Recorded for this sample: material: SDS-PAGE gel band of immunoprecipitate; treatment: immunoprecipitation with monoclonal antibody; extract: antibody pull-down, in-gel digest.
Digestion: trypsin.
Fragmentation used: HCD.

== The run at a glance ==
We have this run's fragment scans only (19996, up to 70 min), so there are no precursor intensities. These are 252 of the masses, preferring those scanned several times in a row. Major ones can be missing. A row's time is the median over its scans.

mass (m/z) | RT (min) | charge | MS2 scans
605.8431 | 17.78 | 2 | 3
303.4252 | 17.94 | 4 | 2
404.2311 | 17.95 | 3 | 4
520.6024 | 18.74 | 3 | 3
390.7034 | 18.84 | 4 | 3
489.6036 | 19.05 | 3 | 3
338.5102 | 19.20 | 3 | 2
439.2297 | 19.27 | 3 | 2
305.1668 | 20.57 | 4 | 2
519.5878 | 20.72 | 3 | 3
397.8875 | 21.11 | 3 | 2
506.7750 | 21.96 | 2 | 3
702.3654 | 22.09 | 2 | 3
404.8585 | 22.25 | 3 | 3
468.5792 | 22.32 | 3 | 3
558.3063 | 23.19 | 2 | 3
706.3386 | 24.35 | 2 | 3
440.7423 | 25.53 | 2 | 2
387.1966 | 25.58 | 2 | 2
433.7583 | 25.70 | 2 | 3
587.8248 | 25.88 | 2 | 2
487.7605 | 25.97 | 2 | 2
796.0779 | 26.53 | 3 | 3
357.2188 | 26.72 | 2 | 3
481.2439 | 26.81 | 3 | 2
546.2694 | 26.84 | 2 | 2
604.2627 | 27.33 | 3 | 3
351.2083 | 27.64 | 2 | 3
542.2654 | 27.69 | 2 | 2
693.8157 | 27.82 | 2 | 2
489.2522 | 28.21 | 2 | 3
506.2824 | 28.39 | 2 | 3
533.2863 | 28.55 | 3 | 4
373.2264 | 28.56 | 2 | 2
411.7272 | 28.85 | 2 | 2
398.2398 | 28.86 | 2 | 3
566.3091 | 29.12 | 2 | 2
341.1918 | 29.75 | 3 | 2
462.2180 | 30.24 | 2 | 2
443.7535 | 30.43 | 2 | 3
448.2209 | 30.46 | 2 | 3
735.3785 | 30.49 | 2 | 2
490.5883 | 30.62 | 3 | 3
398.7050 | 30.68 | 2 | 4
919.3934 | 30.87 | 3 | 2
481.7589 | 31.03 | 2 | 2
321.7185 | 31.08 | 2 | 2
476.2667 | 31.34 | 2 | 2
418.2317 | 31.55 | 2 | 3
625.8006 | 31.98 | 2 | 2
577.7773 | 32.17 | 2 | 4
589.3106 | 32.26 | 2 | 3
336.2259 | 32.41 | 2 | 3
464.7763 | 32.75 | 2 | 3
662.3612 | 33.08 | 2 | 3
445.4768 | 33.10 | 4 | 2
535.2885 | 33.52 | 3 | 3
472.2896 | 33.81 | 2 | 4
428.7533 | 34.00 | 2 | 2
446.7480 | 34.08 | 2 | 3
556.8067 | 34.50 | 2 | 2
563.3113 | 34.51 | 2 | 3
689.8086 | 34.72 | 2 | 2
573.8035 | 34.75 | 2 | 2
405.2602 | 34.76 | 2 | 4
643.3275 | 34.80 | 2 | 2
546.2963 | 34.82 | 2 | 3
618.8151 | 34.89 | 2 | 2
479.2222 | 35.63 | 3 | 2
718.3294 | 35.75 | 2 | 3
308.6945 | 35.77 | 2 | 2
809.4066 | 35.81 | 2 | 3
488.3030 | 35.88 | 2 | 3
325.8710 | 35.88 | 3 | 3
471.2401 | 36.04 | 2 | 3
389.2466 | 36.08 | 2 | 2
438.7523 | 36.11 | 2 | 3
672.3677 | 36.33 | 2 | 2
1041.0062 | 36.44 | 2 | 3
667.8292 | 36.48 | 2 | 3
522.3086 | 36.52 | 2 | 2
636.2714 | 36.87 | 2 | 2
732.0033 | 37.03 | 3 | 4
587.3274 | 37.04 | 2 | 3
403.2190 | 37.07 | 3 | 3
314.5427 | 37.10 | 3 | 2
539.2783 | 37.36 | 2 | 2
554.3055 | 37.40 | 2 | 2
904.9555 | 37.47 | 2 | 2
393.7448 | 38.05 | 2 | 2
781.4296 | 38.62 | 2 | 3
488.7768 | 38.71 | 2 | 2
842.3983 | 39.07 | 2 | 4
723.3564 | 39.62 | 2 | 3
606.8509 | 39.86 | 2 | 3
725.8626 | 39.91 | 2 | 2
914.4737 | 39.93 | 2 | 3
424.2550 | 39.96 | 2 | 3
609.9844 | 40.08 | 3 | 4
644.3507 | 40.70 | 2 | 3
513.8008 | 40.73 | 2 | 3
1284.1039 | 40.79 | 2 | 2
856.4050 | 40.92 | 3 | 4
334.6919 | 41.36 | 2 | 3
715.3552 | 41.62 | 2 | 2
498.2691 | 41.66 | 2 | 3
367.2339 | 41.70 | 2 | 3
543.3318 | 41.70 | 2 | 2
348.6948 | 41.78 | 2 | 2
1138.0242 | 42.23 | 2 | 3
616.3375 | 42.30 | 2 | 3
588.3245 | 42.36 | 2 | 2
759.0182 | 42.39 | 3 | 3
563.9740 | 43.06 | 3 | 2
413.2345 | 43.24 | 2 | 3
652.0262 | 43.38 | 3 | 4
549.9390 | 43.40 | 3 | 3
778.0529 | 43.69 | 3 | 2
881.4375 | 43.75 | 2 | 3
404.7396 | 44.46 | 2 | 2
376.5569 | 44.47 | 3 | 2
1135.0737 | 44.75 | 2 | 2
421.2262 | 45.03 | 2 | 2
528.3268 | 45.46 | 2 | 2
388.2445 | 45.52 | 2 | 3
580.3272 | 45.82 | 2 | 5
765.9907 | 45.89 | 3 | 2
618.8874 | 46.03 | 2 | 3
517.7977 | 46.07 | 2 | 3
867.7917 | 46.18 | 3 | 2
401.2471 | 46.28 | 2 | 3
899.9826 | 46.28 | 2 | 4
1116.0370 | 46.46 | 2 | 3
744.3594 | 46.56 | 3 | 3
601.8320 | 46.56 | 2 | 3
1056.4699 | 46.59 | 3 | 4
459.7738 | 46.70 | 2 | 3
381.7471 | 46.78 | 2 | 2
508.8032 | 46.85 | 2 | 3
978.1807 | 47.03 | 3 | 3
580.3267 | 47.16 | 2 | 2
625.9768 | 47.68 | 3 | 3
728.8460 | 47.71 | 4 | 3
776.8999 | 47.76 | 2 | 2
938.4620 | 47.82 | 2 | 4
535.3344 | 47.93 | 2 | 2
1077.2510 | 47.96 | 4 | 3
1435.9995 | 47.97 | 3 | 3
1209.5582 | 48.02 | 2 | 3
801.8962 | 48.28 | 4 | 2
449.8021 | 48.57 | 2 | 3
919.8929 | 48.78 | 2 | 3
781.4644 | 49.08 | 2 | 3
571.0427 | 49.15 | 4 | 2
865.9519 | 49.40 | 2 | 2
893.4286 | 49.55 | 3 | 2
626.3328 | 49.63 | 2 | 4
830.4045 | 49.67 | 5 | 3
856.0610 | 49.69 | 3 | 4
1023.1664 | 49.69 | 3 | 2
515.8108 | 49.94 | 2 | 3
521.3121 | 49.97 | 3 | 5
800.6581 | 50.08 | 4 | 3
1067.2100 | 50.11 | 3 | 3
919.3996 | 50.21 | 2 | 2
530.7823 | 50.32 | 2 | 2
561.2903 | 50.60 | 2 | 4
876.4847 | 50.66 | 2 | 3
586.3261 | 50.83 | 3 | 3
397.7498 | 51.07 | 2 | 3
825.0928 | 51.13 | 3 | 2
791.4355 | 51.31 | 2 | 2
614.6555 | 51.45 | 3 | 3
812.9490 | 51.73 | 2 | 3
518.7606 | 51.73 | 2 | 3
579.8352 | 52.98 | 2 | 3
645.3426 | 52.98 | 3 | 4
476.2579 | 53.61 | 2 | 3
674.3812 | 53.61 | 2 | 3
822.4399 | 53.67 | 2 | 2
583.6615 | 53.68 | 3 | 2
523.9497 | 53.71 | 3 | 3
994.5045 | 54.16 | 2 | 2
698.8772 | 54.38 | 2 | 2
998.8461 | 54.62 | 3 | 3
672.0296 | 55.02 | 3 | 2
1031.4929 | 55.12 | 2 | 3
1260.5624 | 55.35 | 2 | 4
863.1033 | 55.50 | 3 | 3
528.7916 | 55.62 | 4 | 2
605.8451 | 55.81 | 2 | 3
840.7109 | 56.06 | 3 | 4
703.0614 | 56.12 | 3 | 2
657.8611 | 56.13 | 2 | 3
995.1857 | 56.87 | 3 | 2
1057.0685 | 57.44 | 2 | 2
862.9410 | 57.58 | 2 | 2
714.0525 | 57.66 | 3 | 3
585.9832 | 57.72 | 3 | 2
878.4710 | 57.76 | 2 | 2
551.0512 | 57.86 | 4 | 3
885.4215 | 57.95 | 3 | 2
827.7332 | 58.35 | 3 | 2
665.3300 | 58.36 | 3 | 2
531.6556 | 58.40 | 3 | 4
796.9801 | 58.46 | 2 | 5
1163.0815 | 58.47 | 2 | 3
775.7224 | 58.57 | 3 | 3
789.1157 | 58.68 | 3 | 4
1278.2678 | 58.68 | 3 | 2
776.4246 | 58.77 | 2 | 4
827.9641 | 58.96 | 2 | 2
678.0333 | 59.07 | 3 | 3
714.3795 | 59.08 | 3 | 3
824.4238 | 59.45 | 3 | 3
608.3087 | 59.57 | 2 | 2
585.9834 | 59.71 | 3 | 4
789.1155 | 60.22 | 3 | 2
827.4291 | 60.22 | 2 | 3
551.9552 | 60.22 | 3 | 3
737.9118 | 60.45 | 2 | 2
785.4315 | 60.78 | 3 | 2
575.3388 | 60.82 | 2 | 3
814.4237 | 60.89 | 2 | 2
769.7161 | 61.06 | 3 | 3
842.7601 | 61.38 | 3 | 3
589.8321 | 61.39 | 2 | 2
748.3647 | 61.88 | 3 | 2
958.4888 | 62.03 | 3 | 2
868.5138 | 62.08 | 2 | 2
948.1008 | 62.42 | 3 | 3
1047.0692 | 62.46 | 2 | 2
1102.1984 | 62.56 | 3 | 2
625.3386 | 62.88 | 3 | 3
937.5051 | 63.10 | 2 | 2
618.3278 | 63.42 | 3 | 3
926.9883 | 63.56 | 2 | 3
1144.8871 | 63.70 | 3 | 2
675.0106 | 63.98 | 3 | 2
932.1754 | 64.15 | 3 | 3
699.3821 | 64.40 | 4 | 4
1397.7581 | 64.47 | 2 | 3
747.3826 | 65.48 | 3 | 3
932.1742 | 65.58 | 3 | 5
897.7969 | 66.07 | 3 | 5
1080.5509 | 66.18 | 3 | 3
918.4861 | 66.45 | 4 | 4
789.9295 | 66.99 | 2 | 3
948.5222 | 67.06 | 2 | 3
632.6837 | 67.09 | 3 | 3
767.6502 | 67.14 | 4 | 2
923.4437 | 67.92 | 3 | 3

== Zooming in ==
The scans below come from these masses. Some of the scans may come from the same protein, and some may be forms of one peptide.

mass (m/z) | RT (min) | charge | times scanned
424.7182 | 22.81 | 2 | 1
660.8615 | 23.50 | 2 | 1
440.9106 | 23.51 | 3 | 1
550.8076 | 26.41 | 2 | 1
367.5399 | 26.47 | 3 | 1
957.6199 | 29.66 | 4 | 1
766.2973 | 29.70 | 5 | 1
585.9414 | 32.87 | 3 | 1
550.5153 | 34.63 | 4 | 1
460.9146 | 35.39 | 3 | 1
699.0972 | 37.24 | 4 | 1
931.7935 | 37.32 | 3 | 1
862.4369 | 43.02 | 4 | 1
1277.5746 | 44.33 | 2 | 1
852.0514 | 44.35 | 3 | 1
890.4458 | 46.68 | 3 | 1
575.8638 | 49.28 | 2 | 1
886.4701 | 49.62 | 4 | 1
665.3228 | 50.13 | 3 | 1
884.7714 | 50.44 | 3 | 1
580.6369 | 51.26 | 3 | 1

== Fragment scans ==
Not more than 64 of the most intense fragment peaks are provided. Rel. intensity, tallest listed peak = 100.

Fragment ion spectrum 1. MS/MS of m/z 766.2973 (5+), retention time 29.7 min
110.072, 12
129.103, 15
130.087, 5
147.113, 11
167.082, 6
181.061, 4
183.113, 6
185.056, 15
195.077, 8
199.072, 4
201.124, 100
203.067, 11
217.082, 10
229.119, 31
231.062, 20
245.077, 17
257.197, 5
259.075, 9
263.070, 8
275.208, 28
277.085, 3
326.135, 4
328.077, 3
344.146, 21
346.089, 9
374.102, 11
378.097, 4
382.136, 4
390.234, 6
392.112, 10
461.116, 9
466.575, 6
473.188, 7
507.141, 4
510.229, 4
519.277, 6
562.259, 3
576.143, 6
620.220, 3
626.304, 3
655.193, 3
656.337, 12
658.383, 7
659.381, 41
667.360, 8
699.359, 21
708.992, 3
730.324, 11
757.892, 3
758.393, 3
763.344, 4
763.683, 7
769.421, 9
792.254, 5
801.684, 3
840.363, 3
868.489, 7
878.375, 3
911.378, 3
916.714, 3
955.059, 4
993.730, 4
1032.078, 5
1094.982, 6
Putative peptide: DLDEM[+15.9949]DDDDDDDDVGDHDDDHPGM[+15.9949]EVVLHEDKK
ID confidence: very high, 99%
From: 116 kDa U5 small nuclear ribonucleoprotein component (EFTUD2, Q15029, Homo sapiens)
Explained peaks: {"a2": 201.124, "b2": 229.119, "y2": 275.208, "y12^2": 699.359, "b3": 344.146, "internal-DD": 231.062, "internal-DE": 245.077, "y1-18": 129.103, "y5": 656.337, "imm H": 110.072, "internal-DD-28": 203.067, "y1": 147.113, "y19^3": 730.324, "internal-DEM[+15.9949]-18": 374.102, "internal-DEM[+15.9949]": 392.112, "internal-DE-28": 217.082, "internal-DDD": 346.089, "internal-EM[+15.9949]-18": 259.075, "internal-DDDD": 461.116, "y6": 769.421, "y12-64^2": 667.360, "internal-M[+15.9949]D": 263.070, "y7": 868.489, "y20^3+i": 763.683, "b4": 473.188, "y12^3": 466.575, "y3": 390.234, "y19^2": 1094.982, "y4": 519.277, "y1-17": 130.087, "y2-18": 257.197, "y20^3": 763.344, "internal-DEM[+15.9949]D": 507.141, "b3-18": 326.135, "internal-M[+15.9949]DD": 378.097, "internal-HED": 382.136, "y25^3": 955.059, "internal-HEDK": 510.229, "internal-EM[+15.9949]": 277.085, "b5": 620.220, "y23^3": 878.375, "y21^3": 801.684, "y24^3": 916.714}

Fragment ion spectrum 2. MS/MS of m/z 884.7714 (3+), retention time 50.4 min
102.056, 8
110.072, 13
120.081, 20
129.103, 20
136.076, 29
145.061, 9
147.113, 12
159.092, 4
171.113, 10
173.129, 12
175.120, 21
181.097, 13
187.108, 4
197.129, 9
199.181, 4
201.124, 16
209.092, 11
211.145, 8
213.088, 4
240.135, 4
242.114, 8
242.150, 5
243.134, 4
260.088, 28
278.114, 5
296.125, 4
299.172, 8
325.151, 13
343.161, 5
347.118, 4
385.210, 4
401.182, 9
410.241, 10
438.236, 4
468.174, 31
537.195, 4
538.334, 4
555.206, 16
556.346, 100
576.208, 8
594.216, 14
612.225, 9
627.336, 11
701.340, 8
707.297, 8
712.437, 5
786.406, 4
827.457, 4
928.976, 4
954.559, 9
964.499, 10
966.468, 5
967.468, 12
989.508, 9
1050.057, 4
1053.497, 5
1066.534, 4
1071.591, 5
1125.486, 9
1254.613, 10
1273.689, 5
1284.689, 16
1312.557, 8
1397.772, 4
Putative peptide: [-17.0265]-QPSGDSGLAAETSAISQDLEGVPPSKK
ID confidence: very high, 99%
From: B-cell CLL/lymphoma 7 protein family member A (BCL7A, Q4VC05, Homo sapiens)
Explained peaks: {"y5": 556.346, "b5": 468.174, "internal-SGD": 260.088, "y1-18": 129.103, "b6": 555.206, "internal-IS": 201.124, "y12": 1284.689, "b7-18": 594.216, "a2": 181.097, "y1": 147.113, "internal-IS-28": 173.129, "b2": 209.092, "y19^2": 964.499, "internal-PPSK": 410.241, "internal-GL": 171.113, "b7": 612.225, "internal-VP": 197.129, "internal-SG": 145.061, "y9": 954.559, "b8-18": 707.297, "internal-PSG": 242.114, "imm E": 102.056, "b3-18": 278.114, "internal-GLA": 242.150, "y7": 712.437, "y5-18": 538.334, "internal-SGDS": 347.118, "b3": 296.125, "b6-18": 537.195, "y24^3": 786.406, "internal-LE": 243.134, "y13": 1397.772, "internal-LAAE": 385.210}

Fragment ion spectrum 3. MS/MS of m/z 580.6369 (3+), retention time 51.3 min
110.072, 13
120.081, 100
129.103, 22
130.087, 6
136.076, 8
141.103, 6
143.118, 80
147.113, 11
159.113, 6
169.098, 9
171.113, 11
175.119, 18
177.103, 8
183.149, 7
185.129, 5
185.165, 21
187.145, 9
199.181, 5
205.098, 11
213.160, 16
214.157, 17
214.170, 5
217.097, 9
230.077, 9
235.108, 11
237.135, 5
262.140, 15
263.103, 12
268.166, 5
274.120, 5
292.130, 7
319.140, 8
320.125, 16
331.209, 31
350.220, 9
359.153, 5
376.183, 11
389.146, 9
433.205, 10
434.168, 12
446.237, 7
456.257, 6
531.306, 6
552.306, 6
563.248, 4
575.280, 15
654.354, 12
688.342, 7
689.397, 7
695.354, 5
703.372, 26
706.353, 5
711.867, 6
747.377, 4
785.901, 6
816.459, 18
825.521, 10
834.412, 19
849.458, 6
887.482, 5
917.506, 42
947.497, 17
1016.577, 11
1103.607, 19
Putative peptide: unassigned

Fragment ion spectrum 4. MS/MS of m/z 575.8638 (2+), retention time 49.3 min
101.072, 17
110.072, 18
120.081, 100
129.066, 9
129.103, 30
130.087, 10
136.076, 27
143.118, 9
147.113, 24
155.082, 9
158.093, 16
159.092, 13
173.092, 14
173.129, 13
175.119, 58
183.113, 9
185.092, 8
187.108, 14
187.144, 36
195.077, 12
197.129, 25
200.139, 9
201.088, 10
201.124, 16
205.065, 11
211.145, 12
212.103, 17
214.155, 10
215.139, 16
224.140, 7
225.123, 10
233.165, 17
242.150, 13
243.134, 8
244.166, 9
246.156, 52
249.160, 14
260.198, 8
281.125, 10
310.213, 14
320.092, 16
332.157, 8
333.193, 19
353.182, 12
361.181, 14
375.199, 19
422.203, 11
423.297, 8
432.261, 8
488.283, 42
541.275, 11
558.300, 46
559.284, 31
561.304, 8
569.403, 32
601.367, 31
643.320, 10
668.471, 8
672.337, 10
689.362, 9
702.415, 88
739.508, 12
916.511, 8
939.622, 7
Putative peptide: NPSIAVPIVLK
ID confidence: high, 90%
From: Paired amphipathic helix protein Sin3a (SIN3A, Q96ST3, Homo sapiens)
Explained peaks: {"y5": 569.403, "y1-18": 129.103, "y1": 147.113, "b2": 212.103, "b2-17": 195.077, "y7": 739.508, "b3-18": 281.125, "y1-17": 130.087, "y6": 668.471, "y2": 260.198, "y9": 939.622}
Likely interfering peptide: QLQSFGM[+15.9949]DVTLLEAR (3+, m/z 575.29): y1 175.119, b2 242.150, y2 246.156, y3 375.199, y4 488.283, y5 601.367, y6 702.415, y8 916.511

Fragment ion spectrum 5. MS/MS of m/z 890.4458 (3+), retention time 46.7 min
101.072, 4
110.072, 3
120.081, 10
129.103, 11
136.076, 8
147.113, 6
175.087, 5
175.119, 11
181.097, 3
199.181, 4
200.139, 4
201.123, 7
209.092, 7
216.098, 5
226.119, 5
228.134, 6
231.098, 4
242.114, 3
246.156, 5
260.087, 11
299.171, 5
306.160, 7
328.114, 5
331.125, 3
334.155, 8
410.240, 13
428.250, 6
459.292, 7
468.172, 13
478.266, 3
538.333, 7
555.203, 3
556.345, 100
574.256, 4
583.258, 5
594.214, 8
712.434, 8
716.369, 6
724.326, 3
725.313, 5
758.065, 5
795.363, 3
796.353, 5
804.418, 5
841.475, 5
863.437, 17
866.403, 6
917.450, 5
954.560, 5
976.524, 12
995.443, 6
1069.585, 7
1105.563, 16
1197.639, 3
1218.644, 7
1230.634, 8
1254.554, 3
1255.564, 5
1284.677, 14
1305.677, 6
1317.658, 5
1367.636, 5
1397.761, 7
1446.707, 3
Compared with scan 2, the neutral mass is about 17.02 Da heavier. The peaks in common include that scan's y1, y5, y7, y9, y12 and y13. Shifted by that mass: scan 2's b2 to 226.119.
Putative peptide: QPSGDSGLAAETSAISQDLEGVPPSKK
ID confidence: high, 90%
From: B-cell CLL/lymphoma 7 protein family member A (BCL7A, Q4VC05, Homo sapiens)
Explained peaks: {"y5": 556.345, "y12": 1284.677, "internal-PPSK": 410.240, "b5-17": 468.172, "y1-18": 129.103, "internal-SGD": 260.087, "y7": 712.434, "b2-17": 209.092, "y10": 1069.585, "y5-18": 538.333, "y4": 459.292, "y13": 1397.761, "internal-IS": 201.123, "b10-18": 866.403, "b11-18": 995.443, "y1": 147.113, "y9": 954.560, "b2": 226.119, "b15-18": 1367.636, "y8": 841.475, "b8-17": 725.313, "b9-17": 796.353, "internal-SQ": 216.098, "internal-ET": 231.098, "a1": 101.072, "b6-17": 555.203, "internal-PSG": 242.114, "b9-18": 795.363, "internal-SQD": 331.125, "b8-18": 724.326, "b14-18": 1254.554, "y11": 1197.639}

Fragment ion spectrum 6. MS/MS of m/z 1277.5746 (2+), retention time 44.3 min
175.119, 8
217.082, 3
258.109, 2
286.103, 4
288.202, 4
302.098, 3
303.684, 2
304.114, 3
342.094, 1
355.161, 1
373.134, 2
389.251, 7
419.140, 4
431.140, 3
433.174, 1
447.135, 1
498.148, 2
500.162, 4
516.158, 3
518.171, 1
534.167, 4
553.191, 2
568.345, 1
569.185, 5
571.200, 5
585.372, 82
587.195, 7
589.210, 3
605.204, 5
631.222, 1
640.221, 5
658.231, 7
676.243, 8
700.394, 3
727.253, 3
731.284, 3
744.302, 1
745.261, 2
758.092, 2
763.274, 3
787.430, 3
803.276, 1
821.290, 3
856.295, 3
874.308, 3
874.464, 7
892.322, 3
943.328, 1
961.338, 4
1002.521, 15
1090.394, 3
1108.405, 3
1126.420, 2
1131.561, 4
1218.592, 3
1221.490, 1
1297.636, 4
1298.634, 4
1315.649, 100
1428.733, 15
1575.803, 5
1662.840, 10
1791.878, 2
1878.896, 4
Putative peptide: SSEDDAASESFLPSEGASSDPVTLR
ID confidence: very high, 99%
From: E3 ubiquitin-protein ligase AMFR (AMFR, Q9UKV5, Homo sapiens)
Explained peaks: {"y13": 1315.649, "y5": 585.372, "y14": 1428.733, "y10": 1002.521, "y16": 1662.840, "y1": 175.119, "b7": 676.243, "y8": 874.464, "y3": 389.251, "b7-18": 658.231, "b6-18": 587.195, "y15": 1575.803, "b6": 605.204, "y13-18+i": 1298.634, "y18": 1878.896, "b3-18": 286.103, "b4": 419.140, "y13-18": 1297.636, "y11": 1131.561, "b5": 534.167, "b10-18": 961.338, "y2": 288.202, "y12": 1218.592, "internal-SE": 217.082, "b5-18": 516.158, "y7": 787.430, "b11-18": 1108.405, "b9-18": 874.308, "b9": 892.322, "internal-DDA": 302.098, "b8": 763.274, "b3": 304.114, "internal-EDDA": 431.140, "y6": 700.394, "b11": 1126.420, "y17": 1791.878, "b8-18": 745.261, "internal-DDAA": 373.134, "internal-DAA": 258.109, "internal-SEDD": 447.135, "b12-18": 1221.490, "y5-17": 568.345}

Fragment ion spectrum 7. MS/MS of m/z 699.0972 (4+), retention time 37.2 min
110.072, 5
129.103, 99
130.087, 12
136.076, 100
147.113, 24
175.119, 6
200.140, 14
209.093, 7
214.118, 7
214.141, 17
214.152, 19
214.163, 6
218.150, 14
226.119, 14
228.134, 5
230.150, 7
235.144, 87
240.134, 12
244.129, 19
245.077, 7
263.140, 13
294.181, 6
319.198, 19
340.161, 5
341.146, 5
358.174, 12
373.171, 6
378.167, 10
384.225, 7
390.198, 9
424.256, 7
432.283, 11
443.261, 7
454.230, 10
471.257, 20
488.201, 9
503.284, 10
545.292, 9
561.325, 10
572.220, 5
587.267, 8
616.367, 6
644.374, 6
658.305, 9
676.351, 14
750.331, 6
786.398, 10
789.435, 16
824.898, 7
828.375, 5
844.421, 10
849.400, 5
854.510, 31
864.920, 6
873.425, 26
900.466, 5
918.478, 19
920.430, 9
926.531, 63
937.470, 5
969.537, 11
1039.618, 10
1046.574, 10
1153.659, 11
Putative peptide: YVDEKDVAKPSEEEQKELDEITAK
ID confidence: very high, 99%
From: Pre-mRNA-processing factor 17 (CDC40, O60508, Homo sapiens)
Explained peaks: {"imm Y": 136.076, "y1-18": 129.103, "a2": 235.144, "y15^2": 873.425, "y1": 147.113, "internal-KD": 244.129, "y3": 319.198, "y8": 918.478, "y7": 789.435, "y6": 676.351, "y2": 218.150, "y2-18": 200.140, "b2": 263.140, "y1-17": 130.087, "y4": 432.283, "y9": 1046.574, "y5": 561.325, "y22^3": 844.421, "b3": 378.167, "internal-DEKD": 488.201, "b8": 920.430, "internal-AKPS": 384.225, "y14^2": 824.898, "internal-DE": 245.077, "b6": 750.331, "y15-17^2": 864.920, "internal-DEK": 373.171, "b7": 849.400, "internal-PSEEE": 572.220, "y16^2": 937.470, "y8-18": 900.466}

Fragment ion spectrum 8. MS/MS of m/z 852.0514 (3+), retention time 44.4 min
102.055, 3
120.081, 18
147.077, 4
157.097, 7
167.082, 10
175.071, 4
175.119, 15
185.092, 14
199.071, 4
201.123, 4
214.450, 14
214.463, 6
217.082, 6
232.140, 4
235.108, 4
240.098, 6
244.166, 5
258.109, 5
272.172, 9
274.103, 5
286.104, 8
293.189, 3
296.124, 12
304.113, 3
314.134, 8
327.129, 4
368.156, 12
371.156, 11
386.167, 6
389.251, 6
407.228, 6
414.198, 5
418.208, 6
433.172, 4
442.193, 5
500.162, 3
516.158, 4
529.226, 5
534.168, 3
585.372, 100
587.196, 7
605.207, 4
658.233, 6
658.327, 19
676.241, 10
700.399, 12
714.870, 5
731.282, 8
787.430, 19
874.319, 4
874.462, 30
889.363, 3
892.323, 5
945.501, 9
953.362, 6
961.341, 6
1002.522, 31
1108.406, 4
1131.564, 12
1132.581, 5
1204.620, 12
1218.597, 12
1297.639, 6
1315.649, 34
The same neutral mass as scan 6, in a different charge state and at about the same time. Recurring here: that scan's y5, y6, y7, y8, y10, y11, y12 and y13.
Putative peptide: SSEDDAASESFLPSEGASSDPVTLR
ID confidence: very high, 99%
From: E3 ubiquitin-protein ligase AMFR (AMFR, Q9UKV5, Homo sapiens)
Explained peaks: {"y5": 585.372, "y13": 1315.649, "y10": 1002.522, "y8": 874.462, "y13^2": 658.327, "y7": 787.430, "imm F": 120.081, "y1": 175.119, "internal-PS": 185.092, "internal-PSE-18": 296.124, "y11": 1131.564, "y6": 700.399, "y12": 1218.597, "internal-PSEG": 371.156, "internal-PS-18": 167.082, "b7": 676.241, "y9": 945.501, "b3-18": 286.104, "internal-PSE": 314.134, "internal-PS-28": 157.097, "b6-18": 587.196, "y3": 389.251, "b10-18": 961.341, "b7-18": 658.233, "internal-SE": 217.082, "y13-18": 1297.639, "internal-PSEGA": 442.193, "internal-DAA": 258.109, "internal-PSEGAS": 529.226, "b9": 892.323, "y14^2": 714.870, "internal-SEG": 274.103, "b6": 605.207, "b2": 175.071, "internal-SF": 235.108, "b5-18": 516.158, "internal-SE-18": 199.071, "internal-VT": 201.123, "b11-18": 1108.406, "a2": 147.077, "b5": 534.168, "imm E": 102.055, "y5^2": 293.189, "b3": 304.113}

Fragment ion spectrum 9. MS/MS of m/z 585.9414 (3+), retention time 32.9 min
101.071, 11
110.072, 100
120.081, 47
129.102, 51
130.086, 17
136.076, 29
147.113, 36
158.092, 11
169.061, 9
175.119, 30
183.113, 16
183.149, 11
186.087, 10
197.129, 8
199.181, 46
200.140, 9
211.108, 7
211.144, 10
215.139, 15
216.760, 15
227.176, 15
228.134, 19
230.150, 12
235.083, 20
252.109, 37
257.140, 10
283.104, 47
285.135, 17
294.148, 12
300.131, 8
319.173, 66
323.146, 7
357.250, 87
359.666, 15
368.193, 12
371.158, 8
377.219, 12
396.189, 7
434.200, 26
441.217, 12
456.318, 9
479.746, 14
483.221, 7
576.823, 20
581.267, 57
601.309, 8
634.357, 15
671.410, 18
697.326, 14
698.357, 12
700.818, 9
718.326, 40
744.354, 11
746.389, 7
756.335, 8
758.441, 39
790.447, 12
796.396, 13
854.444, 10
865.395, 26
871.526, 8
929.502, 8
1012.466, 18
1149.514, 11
Putative peptide: LNQHNHFFHFDGSR
ID confidence: very high, 99%
From: E3 ubiquitin-protein ligase AMFR (AMFR, Q9UKV5, Homo sapiens) (or a close relative)
Explained peaks: {"imm H": 110.072, "y3": 319.173, "y5": 581.267, "imm F": 120.081, "y6": 718.326, "y1": 175.119, "y7": 865.395, "y4": 434.200, "b2": 228.134, "y8": 1012.466, "y6^2": 359.666, "imm Q": 101.071, "y9": 1149.514, "b6": 744.354, "y1-17": 158.092, "a2": 200.140, "y11^2": 700.818, "y12-17^2": 756.335, "b2-17": 211.108}

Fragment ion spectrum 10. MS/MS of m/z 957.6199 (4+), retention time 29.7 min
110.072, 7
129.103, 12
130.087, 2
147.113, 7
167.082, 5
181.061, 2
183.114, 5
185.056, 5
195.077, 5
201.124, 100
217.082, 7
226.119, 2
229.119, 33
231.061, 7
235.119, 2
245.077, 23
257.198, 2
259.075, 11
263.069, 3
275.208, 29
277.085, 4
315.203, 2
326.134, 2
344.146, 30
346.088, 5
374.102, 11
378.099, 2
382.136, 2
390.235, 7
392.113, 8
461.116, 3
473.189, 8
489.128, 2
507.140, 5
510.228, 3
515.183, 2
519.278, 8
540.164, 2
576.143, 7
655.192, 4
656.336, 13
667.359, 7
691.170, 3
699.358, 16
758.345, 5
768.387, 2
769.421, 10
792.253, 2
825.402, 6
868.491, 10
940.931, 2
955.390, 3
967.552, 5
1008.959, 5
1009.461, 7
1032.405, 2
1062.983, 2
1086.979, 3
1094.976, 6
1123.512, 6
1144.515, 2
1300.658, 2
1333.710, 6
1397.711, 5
Same neutral mass as scan 1, in a different charge state and at about the same time. Shared peaks include scan 1's y2, y3, y4, y5, y6, y7, y12^2 and y19^2.
Putative peptide: DLDEM[+15.9949]DDDDDDDDVGDHDDDHPGM[+15.9949]EVVLHEDKK
ID confidence: very high, 99%
From: 116 kDa U5 small nuclear ribonucleoprotein component (EFTUD2, Q15029, Homo sapiens)
Explained peaks: {"a2": 201.124, "b2": 229.119, "b3": 344.146, "y2": 275.208, "internal-DE": 245.077, "y12^2": 699.358, "y5": 656.336, "y1-18": 129.103, "internal-EM[+15.9949]-18": 259.075, "internal-DEM[+15.9949]-18": 374.102, "y7": 868.491, "y6": 769.421, "y4": 519.278, "internal-DEM[+15.9949]": 392.113, "b4": 473.189, "y1": 147.113, "y17^2+i": 1009.461, "internal-DD": 231.061, "y12-64^2": 667.359, "y3": 390.235, "internal-DE-28": 217.082, "imm H": 110.072, "y12-64": 1333.710, "y19^2": 1094.976, "y14^2": 825.402, "internal-DDD": 346.088, "y17^2": 1008.959, "internal-DEM[+15.9949]D": 507.140, "y8": 967.552, "y12": 1397.711, "internal-EM[+15.9949]": 277.085, "internal-M[+15.9949]D": 263.069, "internal-HEDK": 510.228, "internal-DDDD": 461.116, "y1-17": 130.087, "b3-18": 326.134, "y11": 1300.658, "y20^2": 1144.515, "y2-18": 257.198, "internal-M[+15.9949]DD": 378.099, "internal-HP": 235.119, "internal-HED": 382.136, "y19-64^2": 1062.983}

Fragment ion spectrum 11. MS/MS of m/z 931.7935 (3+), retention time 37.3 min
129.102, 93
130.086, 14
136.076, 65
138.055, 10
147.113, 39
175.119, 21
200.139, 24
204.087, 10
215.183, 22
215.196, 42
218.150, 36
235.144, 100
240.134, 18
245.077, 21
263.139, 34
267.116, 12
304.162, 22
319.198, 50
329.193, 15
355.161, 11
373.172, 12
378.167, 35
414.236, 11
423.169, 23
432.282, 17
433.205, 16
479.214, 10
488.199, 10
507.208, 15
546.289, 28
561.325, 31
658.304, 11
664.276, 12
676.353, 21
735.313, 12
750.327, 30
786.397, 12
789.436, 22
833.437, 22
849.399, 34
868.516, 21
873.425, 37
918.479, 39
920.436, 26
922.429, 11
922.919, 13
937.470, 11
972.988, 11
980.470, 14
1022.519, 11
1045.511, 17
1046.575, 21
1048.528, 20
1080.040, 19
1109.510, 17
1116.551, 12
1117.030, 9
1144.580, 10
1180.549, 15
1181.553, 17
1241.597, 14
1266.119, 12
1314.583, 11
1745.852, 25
Same neutral mass as scan 7, at another charge and at about the same time. The peaks in common include that scan's y4, y5, y6, y7, y8, y9, y15^2 and y16^2.
Putative peptide: YVDEKDVAKPSEEEQKELDEITAK
ID confidence: very high, 99%
From: Pre-mRNA-processing factor 17 (CDC40, O60508, Homo sapiens)
Explained peaks: {"a2": 235.144, "y1-18": 129.102, "imm Y": 136.076, "y3": 319.198, "y8": 918.479, "y1": 147.113, "y15^2": 873.425, "y2": 218.150, "b3": 378.167, "b2": 263.139, "b7": 849.399, "y5": 561.325, "b6": 750.327, "b8": 920.436, "y15": 1745.852, "y2-18": 200.139, "y7": 789.436, "internal-DE": 245.077, "y9": 1046.575, "y6": 676.353, "b9": 1048.528, "y19^2": 1080.040, "b20^2": 1181.553, "y4": 432.282, "b4": 507.208, "y1-17": 130.086, "y22^2": 1266.119, "internal-DEK": 373.172, "y16^2": 937.470, "y18^2": 1022.519, "internal-DEK-18": 355.161, "y17^2": 972.988, "internal-KDVA": 414.236, "a4": 479.214, "internal-DEKD": 488.199, "b19^2": 1117.030}

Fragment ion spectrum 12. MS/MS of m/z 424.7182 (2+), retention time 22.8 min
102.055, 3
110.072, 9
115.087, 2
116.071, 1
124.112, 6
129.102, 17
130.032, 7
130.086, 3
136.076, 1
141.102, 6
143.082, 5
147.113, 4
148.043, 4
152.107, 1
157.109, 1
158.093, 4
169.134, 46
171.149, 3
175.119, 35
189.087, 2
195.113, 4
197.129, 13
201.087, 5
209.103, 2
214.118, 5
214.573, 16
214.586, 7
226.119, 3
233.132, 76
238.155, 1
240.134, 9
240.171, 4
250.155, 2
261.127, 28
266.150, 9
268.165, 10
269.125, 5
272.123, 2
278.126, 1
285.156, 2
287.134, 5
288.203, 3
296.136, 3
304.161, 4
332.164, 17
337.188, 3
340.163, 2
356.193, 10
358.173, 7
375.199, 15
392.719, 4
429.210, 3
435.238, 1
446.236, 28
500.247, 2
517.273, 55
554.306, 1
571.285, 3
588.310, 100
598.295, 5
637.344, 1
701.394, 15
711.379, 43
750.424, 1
Putative peptide: M[+15.9949]LAAAAER
ID confidence: very high, 99%
From: E3 ubiquitin-protein ligase AMFR (AMFR, Q9UKV5, Homo sapiens)
Explained peaks: {"y6": 588.310, "a2": 233.132, "y5": 517.273, "y1": 175.119, "b2": 261.127, "y4": 446.236, "b3": 332.164, "y7": 701.394, "y3": 375.199, "b2-64": 197.129, "b3-64": 268.165, "y3-17": 358.173, "y2-17": 287.134, "internal-AE": 201.087, "internal-AAA": 214.118, "internal-AA": 143.082, "p-64^2": 392.719, "y1-17": 158.093, "y2": 304.161, "y4-17": 429.210, "imm E": 102.055, "y6-17": 571.285, "internal-AA-28": 115.087, "y5-17": 500.247, "internal-AAE": 272.123, "internal-AAAA": 285.156, "y1-18": 157.109}

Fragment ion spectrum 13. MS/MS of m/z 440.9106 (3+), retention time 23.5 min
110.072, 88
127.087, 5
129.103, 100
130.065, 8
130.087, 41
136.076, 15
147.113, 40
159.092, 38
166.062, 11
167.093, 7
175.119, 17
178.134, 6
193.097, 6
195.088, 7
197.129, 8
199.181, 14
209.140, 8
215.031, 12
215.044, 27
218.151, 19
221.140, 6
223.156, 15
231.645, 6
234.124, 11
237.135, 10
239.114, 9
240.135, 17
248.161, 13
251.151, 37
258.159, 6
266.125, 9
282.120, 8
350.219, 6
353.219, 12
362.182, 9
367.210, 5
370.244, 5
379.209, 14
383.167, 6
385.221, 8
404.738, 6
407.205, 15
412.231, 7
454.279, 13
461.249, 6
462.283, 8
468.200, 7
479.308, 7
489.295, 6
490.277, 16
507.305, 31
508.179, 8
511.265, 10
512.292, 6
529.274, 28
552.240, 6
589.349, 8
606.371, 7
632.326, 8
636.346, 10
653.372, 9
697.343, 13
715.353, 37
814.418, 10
Putative peptide: KQIHVWSGHTK
ID confidence: very high, 99%
From: Pre-mRNA-processing factor 17 (CDC40, O60508, Homo sapiens)
Explained peaks: {"y1-18": 129.103, "imm H": 110.072, "y1-17": 130.087, "y1": 147.113, "imm W": 159.092, "y6": 715.353, "internal-IH": 251.151, "b4": 507.305, "y5": 529.274, "b2-17": 240.135, "b4-17": 490.277, "internal-IH-28": 223.156, "internal-QIH": 379.209, "y2": 248.161, "y6-18": 697.343, "b3-17": 353.219, "internal-HV": 237.135, "y5-18": 511.265, "y7": 814.418, "internal-HT": 239.114, "internal-SGH": 282.120, "y3": 385.221, "b5-17": 589.349, "internal-HV-28": 209.140, "b5": 606.371, "internal-GH-28": 167.093, "internal-WSGH": 468.200, "internal-GH": 195.088, "a4": 479.308, "b4-18": 489.295, "internal-SGHT": 383.167, "internal-IHV": 350.219, "b3": 370.244, "y3-18": 367.210}

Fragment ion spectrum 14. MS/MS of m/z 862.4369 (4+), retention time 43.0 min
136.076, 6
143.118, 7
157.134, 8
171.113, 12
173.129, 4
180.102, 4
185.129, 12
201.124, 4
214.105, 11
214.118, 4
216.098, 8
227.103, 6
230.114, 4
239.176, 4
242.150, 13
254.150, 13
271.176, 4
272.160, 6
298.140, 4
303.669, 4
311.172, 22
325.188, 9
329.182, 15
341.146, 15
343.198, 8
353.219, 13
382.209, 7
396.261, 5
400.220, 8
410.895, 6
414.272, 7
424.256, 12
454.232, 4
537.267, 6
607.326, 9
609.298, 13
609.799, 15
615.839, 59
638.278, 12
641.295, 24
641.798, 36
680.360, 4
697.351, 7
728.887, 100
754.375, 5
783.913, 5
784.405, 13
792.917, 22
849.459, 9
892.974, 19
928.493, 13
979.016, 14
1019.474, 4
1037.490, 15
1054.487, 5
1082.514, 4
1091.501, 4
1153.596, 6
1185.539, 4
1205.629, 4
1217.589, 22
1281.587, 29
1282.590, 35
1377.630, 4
Putative peptide: ALSQPEAGPGEPDQLTASLQPEPPAPARPSAGGPR
ID confidence: high, 90%
From: E3 ubiquitin-protein ligase AMFR (AMFR, Q9UKV5, Homo sapiens)
Explained peaks: {"y15^2": 728.887, "y13^2": 615.839, "internal-LSQ-18": 311.172, "y16^2": 792.917, "y18^2": 892.974, "b11": 1037.490, "internal-LSQ": 329.182, "internal-PDQ": 341.146, "y20^2": 979.016, "y16-17^2": 784.405, "b3-18": 254.150, "internal-QL": 242.150, "y19^2": 928.493, "b2": 185.129, "y13-17^2": 607.326, "y17^2": 849.459, "internal-QLT-18": 325.188, "a2": 157.134, "b4": 400.220, "internal-SQ": 216.098, "internal-QLT": 343.198, "b7": 697.351, "b4-18": 382.209, "y13^3": 410.895, "internal-PE": 227.103, "b3": 272.160, "y16-18^2": 783.913, "b8": 754.375, "b11-18": 1019.474, "internal-PDQL": 454.232, "y14^2": 680.360, "internal-LS": 201.124, "y24^2": 1205.629, "b14": 1377.630, "internal-LS-28": 173.129, "internal-PEA": 298.140}

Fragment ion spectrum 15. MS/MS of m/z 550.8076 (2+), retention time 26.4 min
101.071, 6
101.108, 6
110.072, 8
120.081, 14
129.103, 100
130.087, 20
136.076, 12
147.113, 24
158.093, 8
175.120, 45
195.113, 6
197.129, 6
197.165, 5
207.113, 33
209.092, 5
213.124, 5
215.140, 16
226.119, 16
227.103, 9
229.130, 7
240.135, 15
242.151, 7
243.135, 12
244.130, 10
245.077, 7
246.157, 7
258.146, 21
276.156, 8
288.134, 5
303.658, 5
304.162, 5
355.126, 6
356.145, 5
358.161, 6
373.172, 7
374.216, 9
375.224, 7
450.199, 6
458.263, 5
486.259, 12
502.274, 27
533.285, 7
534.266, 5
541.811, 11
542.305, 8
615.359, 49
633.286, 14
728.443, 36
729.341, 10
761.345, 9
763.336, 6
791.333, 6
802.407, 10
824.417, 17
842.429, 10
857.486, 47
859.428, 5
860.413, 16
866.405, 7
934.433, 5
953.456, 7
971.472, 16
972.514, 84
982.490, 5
Putative peptide: KDELLQQAR
ID confidence: very high, 99%
From: E3 ubiquitin-protein ligase AMFR (AMFR, Q9UKV5, Homo sapiens)
Explained peaks: {"y8": 972.514, "y5": 615.359, "y7": 857.486, "y1": 175.120, "y6": 728.443, "y4": 502.274, "b2-18": 226.119, "internal-EL-28": 215.140, "b4": 486.259, "internal-EL": 243.135, "b2": 244.130, "b2-17": 227.103, "y3": 374.216, "y1-17": 158.093, "internal-LQ": 242.151, "y2": 246.157, "b3": 373.172, "y2-17": 229.130, "internal-DE": 245.077, "a1": 101.108, "internal-DEL": 358.161, "imm Q": 101.071, "a4": 458.263, "b3-17": 356.145}

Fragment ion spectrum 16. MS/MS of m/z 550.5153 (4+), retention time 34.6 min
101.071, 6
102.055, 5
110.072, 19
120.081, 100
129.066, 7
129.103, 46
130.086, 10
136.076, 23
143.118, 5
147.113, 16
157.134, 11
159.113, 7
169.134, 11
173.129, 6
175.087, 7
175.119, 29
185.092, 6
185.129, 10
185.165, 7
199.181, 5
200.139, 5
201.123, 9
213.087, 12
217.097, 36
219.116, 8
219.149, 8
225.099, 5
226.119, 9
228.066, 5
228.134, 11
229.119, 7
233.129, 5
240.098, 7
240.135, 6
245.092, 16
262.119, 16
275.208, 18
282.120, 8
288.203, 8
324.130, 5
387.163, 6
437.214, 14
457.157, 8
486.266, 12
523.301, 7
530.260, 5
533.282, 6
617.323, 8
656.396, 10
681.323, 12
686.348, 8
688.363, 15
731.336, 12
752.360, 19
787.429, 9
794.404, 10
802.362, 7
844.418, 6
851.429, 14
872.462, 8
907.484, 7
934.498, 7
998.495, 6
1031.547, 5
Putative peptide: FNPDEDKQNLFVAGM[+15.9949]SDKK
ID confidence: high, 90%
From: Pre-mRNA-processing factor 17 (CDC40, O60508, Homo sapiens)
Explained peaks: {"imm F": 120.081, "y1-18": 129.103, "y7": 752.360, "y2": 275.208, "b2": 262.119, "y1": 147.113, "b2-17": 245.092, "y7-64": 688.363, "y8": 851.429, "y6": 681.323, "internal-VAG": 228.134, "y1-17": 130.086, "y8-64": 787.429, "internal-PDED": 457.157, "y6-64": 617.323, "y9-64": 934.498, "y9": 998.495, "imm Q": 101.071, "imm E": 102.055}

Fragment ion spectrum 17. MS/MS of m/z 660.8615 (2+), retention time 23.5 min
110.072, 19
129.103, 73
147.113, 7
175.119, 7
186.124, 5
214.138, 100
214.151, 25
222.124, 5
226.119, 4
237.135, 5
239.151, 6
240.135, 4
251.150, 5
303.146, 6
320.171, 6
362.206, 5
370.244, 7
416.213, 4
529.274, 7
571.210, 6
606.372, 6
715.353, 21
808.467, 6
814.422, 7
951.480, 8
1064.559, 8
The same neutral mass as scan 13, at another charge and at about the same time. Recurring here: scan 13's b3, b5, y1, y5, y6 and y7.
Putative peptide: KQIHVWSGHTK
ID confidence: very high, 99%
From: Pre-mRNA-processing factor 17 (CDC40, O60508, Homo sapiens)
Explained peaks: {"y1-18": 129.103, "y6": 715.353, "imm H": 110.072, "y9": 1064.559, "y8": 951.480, "y5": 529.274, "y7": 814.422, "y1": 147.113, "b3": 370.244, "b2-18": 239.151, "b5": 606.372, "b2-17": 240.135}

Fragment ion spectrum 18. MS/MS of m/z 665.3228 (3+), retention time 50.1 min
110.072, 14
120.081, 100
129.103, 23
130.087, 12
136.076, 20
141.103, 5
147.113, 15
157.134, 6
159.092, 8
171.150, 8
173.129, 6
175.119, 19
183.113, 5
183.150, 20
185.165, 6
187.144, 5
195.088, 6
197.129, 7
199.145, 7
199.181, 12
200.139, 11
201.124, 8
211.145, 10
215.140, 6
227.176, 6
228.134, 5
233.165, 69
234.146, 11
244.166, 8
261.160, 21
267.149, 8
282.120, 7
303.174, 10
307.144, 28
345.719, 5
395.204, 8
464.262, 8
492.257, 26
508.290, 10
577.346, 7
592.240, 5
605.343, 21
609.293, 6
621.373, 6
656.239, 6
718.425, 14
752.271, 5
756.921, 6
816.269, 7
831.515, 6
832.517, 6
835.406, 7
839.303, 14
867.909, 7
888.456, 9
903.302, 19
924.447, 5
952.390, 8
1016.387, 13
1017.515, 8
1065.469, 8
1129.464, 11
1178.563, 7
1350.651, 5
Putative peptide: LFPLSGHLLLSC[+57.0215]SM[+15.9949]DC[+57.0215]K
ID confidence: very high, 99%
From: Pre-mRNA-processing factor 17 (CDC40, O60508, Homo sapiens)
Explained peaks: {"imm F": 120.081, "a2": 233.165, "y2": 307.144, "internal-PLSGH": 492.257, "y1-18": 129.103, "b2": 261.160, "internal-PLSGHL": 605.343, "internal-PL-28": 183.150, "y7": 903.302, "y1": 147.113, "imm H": 110.072, "y7-64": 839.303, "y8": 1016.387, "y1-17": 130.087, "internal-LL-28": 199.181, "y9": 1129.464, "internal-PL": 211.145, "y8-64": 952.390, "internal-LS": 201.124, "internal-LSGH": 395.204, "y9-64": 1065.469, "y10-64": 1178.563, "internal-SGH": 282.120, "b15-18^2": 835.406, "y6": 816.269, "internal-LL": 227.176, "y5": 656.239, "internal-LS-28": 173.129, "internal-GH": 195.088, "y5-64": 592.240, "internal-LS-18": 183.113, "y6-64": 752.271}

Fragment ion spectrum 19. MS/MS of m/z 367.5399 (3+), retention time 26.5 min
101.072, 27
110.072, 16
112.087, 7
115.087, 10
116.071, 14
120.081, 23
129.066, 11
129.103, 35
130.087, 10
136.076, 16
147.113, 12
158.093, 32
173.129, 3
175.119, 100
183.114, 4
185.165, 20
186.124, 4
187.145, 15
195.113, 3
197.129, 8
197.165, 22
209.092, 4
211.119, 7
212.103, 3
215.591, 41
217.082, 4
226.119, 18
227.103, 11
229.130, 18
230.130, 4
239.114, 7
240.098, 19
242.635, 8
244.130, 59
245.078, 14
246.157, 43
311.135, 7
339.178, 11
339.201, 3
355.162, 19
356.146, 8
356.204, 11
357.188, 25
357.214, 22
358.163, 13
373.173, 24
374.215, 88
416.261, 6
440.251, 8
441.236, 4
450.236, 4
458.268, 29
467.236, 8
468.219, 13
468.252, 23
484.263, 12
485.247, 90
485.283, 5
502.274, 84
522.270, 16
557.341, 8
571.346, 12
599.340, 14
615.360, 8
Same neutral mass as scan 15, in a different charge state and at about the same time. Recurring here: that scan's b2, b3, y1, y2, y3, y4 and y5.
Putative peptide: KDELLQQAR
ID confidence: very high, 99%
From: E3 ubiquitin-protein ligase AMFR (AMFR, Q9UKV5, Homo sapiens)
Explained peaks: {"y1": 175.119, "y4-17": 485.247, "y3": 374.215, "y4": 502.274, "b2": 244.130, "y2": 246.157, "y1-17": 158.093, "imm Q": 101.072, "y3-17": 357.188, "b3": 373.173, "b3-18": 355.162, "y2-17": 229.130, "b2-18": 226.119, "internal-DE": 245.078, "b5": 599.340, "internal-DEL": 358.163, "a5": 571.346, "y4-18": 484.263, "y3-18": 356.204, "b2-17": 227.103, "y5": 615.360, "b3-17": 356.146, "imm R-17": 112.087, "internal-DE-28": 217.082}

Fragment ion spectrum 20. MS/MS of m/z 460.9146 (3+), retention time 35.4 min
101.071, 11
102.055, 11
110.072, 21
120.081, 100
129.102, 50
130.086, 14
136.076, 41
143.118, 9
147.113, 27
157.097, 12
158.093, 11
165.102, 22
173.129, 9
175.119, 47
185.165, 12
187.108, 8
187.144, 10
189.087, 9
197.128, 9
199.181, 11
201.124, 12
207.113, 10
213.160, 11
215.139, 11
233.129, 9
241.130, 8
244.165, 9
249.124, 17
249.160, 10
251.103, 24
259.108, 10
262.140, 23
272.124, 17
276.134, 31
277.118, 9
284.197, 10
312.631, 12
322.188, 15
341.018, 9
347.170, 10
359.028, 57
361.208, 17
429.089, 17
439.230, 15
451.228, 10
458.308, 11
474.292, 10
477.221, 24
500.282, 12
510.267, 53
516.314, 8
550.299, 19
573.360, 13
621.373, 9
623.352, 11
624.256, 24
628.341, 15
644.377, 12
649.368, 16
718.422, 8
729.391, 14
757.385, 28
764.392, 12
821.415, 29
Putative peptide: NHPQM[+15.9949]IAVLVDK
ID confidence: very high, 99%
From: Nuclear cap-binding protein subunit 1 (NCBP1, Q09161, Homo sapiens)
Explained peaks: {"y1-18": 129.102, "y1": 147.113, "b4": 477.221, "b5": 624.256, "y2": 262.140, "imm H": 110.072, "y3": 361.208, "y1-17": 130.086, "y5": 573.360, "b5^2": 312.631, "imm Q": 101.071, "y4": 474.292}

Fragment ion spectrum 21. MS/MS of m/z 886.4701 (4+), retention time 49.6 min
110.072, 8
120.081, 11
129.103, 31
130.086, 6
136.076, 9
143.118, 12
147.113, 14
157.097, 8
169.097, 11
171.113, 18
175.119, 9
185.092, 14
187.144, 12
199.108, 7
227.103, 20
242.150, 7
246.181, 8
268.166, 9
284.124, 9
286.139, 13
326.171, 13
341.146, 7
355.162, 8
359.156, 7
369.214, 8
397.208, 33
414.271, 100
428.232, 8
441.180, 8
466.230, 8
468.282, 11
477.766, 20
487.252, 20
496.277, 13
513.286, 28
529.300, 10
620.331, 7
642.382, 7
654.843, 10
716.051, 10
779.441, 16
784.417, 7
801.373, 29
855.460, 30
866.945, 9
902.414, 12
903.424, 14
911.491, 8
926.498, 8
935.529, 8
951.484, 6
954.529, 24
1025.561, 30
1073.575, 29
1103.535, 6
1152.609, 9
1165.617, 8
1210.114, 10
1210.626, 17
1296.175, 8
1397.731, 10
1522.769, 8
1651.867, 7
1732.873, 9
Putative peptide: SPSSKPSLAVAVDSAPEVAVKEDLETGVHLDPAVK
ID confidence: very high, 99%
From: Pre-mRNA-processing factor 17 (CDC40, O60508, Homo sapiens)
Explained peaks: {"y4": 414.271, "internal-APEV": 397.208, "y1-18": 129.103, "b11": 1025.561, "b9": 855.460, "y20^2": 1073.575, "b11^2": 513.286, "b10": 954.529, "b10^2": 477.766, "internal-PE": 227.103, "b5": 487.252, "internal-AV": 171.113, "y7": 779.441, "b2": 185.092, "y1": 147.113, "internal-PEVAV": 496.277, "internal-PEV": 326.171, "internal-AVD": 286.139, "internal-AV-28": 143.118, "internal-AP": 169.097, "internal-PSLAV": 468.282, "b15": 1397.731, "y20^3": 716.051, "y23^2": 1210.114, "b14-18^2": 654.843, "y5": 529.300, "y22^2": 1152.609, "internal-PAV": 268.166, "internal-DPA": 284.124, "a2": 157.097, "internal-PSLA": 369.214, "y14": 1522.769, "imm H": 110.072, "y11": 1165.617, "b9^2": 428.232, "y2": 246.181, "y9": 935.529, "b4": 359.156, "b8": 784.417, "b4-18": 341.146, "b13^2": 620.331, "internal-AVA": 242.150, "internal-PE-28": 199.108, "y6": 642.382, "y1-17": 130.086}

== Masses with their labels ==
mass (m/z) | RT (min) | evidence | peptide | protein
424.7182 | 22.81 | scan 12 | M[+15.9949]LAAAAER | AMFR
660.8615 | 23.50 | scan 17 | KQIHVWSGHTK | CDC40
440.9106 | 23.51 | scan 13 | KQIHVWSGHTK | CDC40
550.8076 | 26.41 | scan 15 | KDELLQQAR | AMFR
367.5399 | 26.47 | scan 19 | KDELLQQAR | AMFR
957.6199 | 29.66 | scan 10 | DLDEM[+15.9949]DDDDDDDDVGDHDDDHPGM[+15.9949]EVVLHEDKK | EFTUD2
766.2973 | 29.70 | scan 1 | DLDEM[+15.9949]DDDDDDDDVGDHDDDHPGM[+15.9949]EVVLHEDKK | EFTUD2
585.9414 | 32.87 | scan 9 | LNQHNHFFHFDGSR | AMFR (or a close relative)
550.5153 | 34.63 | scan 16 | FNPDEDKQNLFVAGM[+15.9949]SDKK | CDC40
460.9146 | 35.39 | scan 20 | NHPQM[+15.9949]IAVLVDK | NCBP1
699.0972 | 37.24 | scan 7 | YVDEKDVAKPSEEEQKELDEITAK | CDC40
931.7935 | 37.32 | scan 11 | YVDEKDVAKPSEEEQKELDEITAK | CDC40
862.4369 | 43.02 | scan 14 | ALSQPEAGPGEPDQLTASLQPEPPAPARPSAGGPR | AMFR
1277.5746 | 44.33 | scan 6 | SSEDDAASESFLPSEGASSDPVTLR | AMFR
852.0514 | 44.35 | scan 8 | SSEDDAASESFLPSEGASSDPVTLR | AMFR
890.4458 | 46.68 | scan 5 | QPSGDSGLAAETSAISQDLEGVPPSKK | BCL7A
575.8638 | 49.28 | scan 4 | NPSIAVPIVLK | SIN3A
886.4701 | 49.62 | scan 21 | SPSSKPSLAVAVDSAPEVAVKEDLETGVHLDPAVK | CDC40
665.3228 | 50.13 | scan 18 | LFPLSGHLLLSC[+57.0215]SM[+15.9949]DC[+57.0215]K | CDC40
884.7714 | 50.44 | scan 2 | [-17.0265]-QPSGDSGLAAETSAISQDLEGVPPSKK | BCL7A
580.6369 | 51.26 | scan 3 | unlabelled | -

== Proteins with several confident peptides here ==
- Scans 6, 8, 9, 12, 14, 15 and 19: 5 peptides of E3 ubiquitin-protein ligase AMFR (AMFR, Q9UKV5, Homo sapiens). These scans cover residues 35-69, 415-428, 586-594, 601-625 and 628-635 of its 643 residues. 1 of the peptides could also come from a close relative.
- Scans 7, 11, 13, 16, 17, 18 and 21: 5 peptides of Pre-mRNA-processing factor 17 (CDC40, O60508, Homo sapiens). These scans cover residues 43-77, 199-222, 279-289, 296-312 and 381-399 of its 579 residues.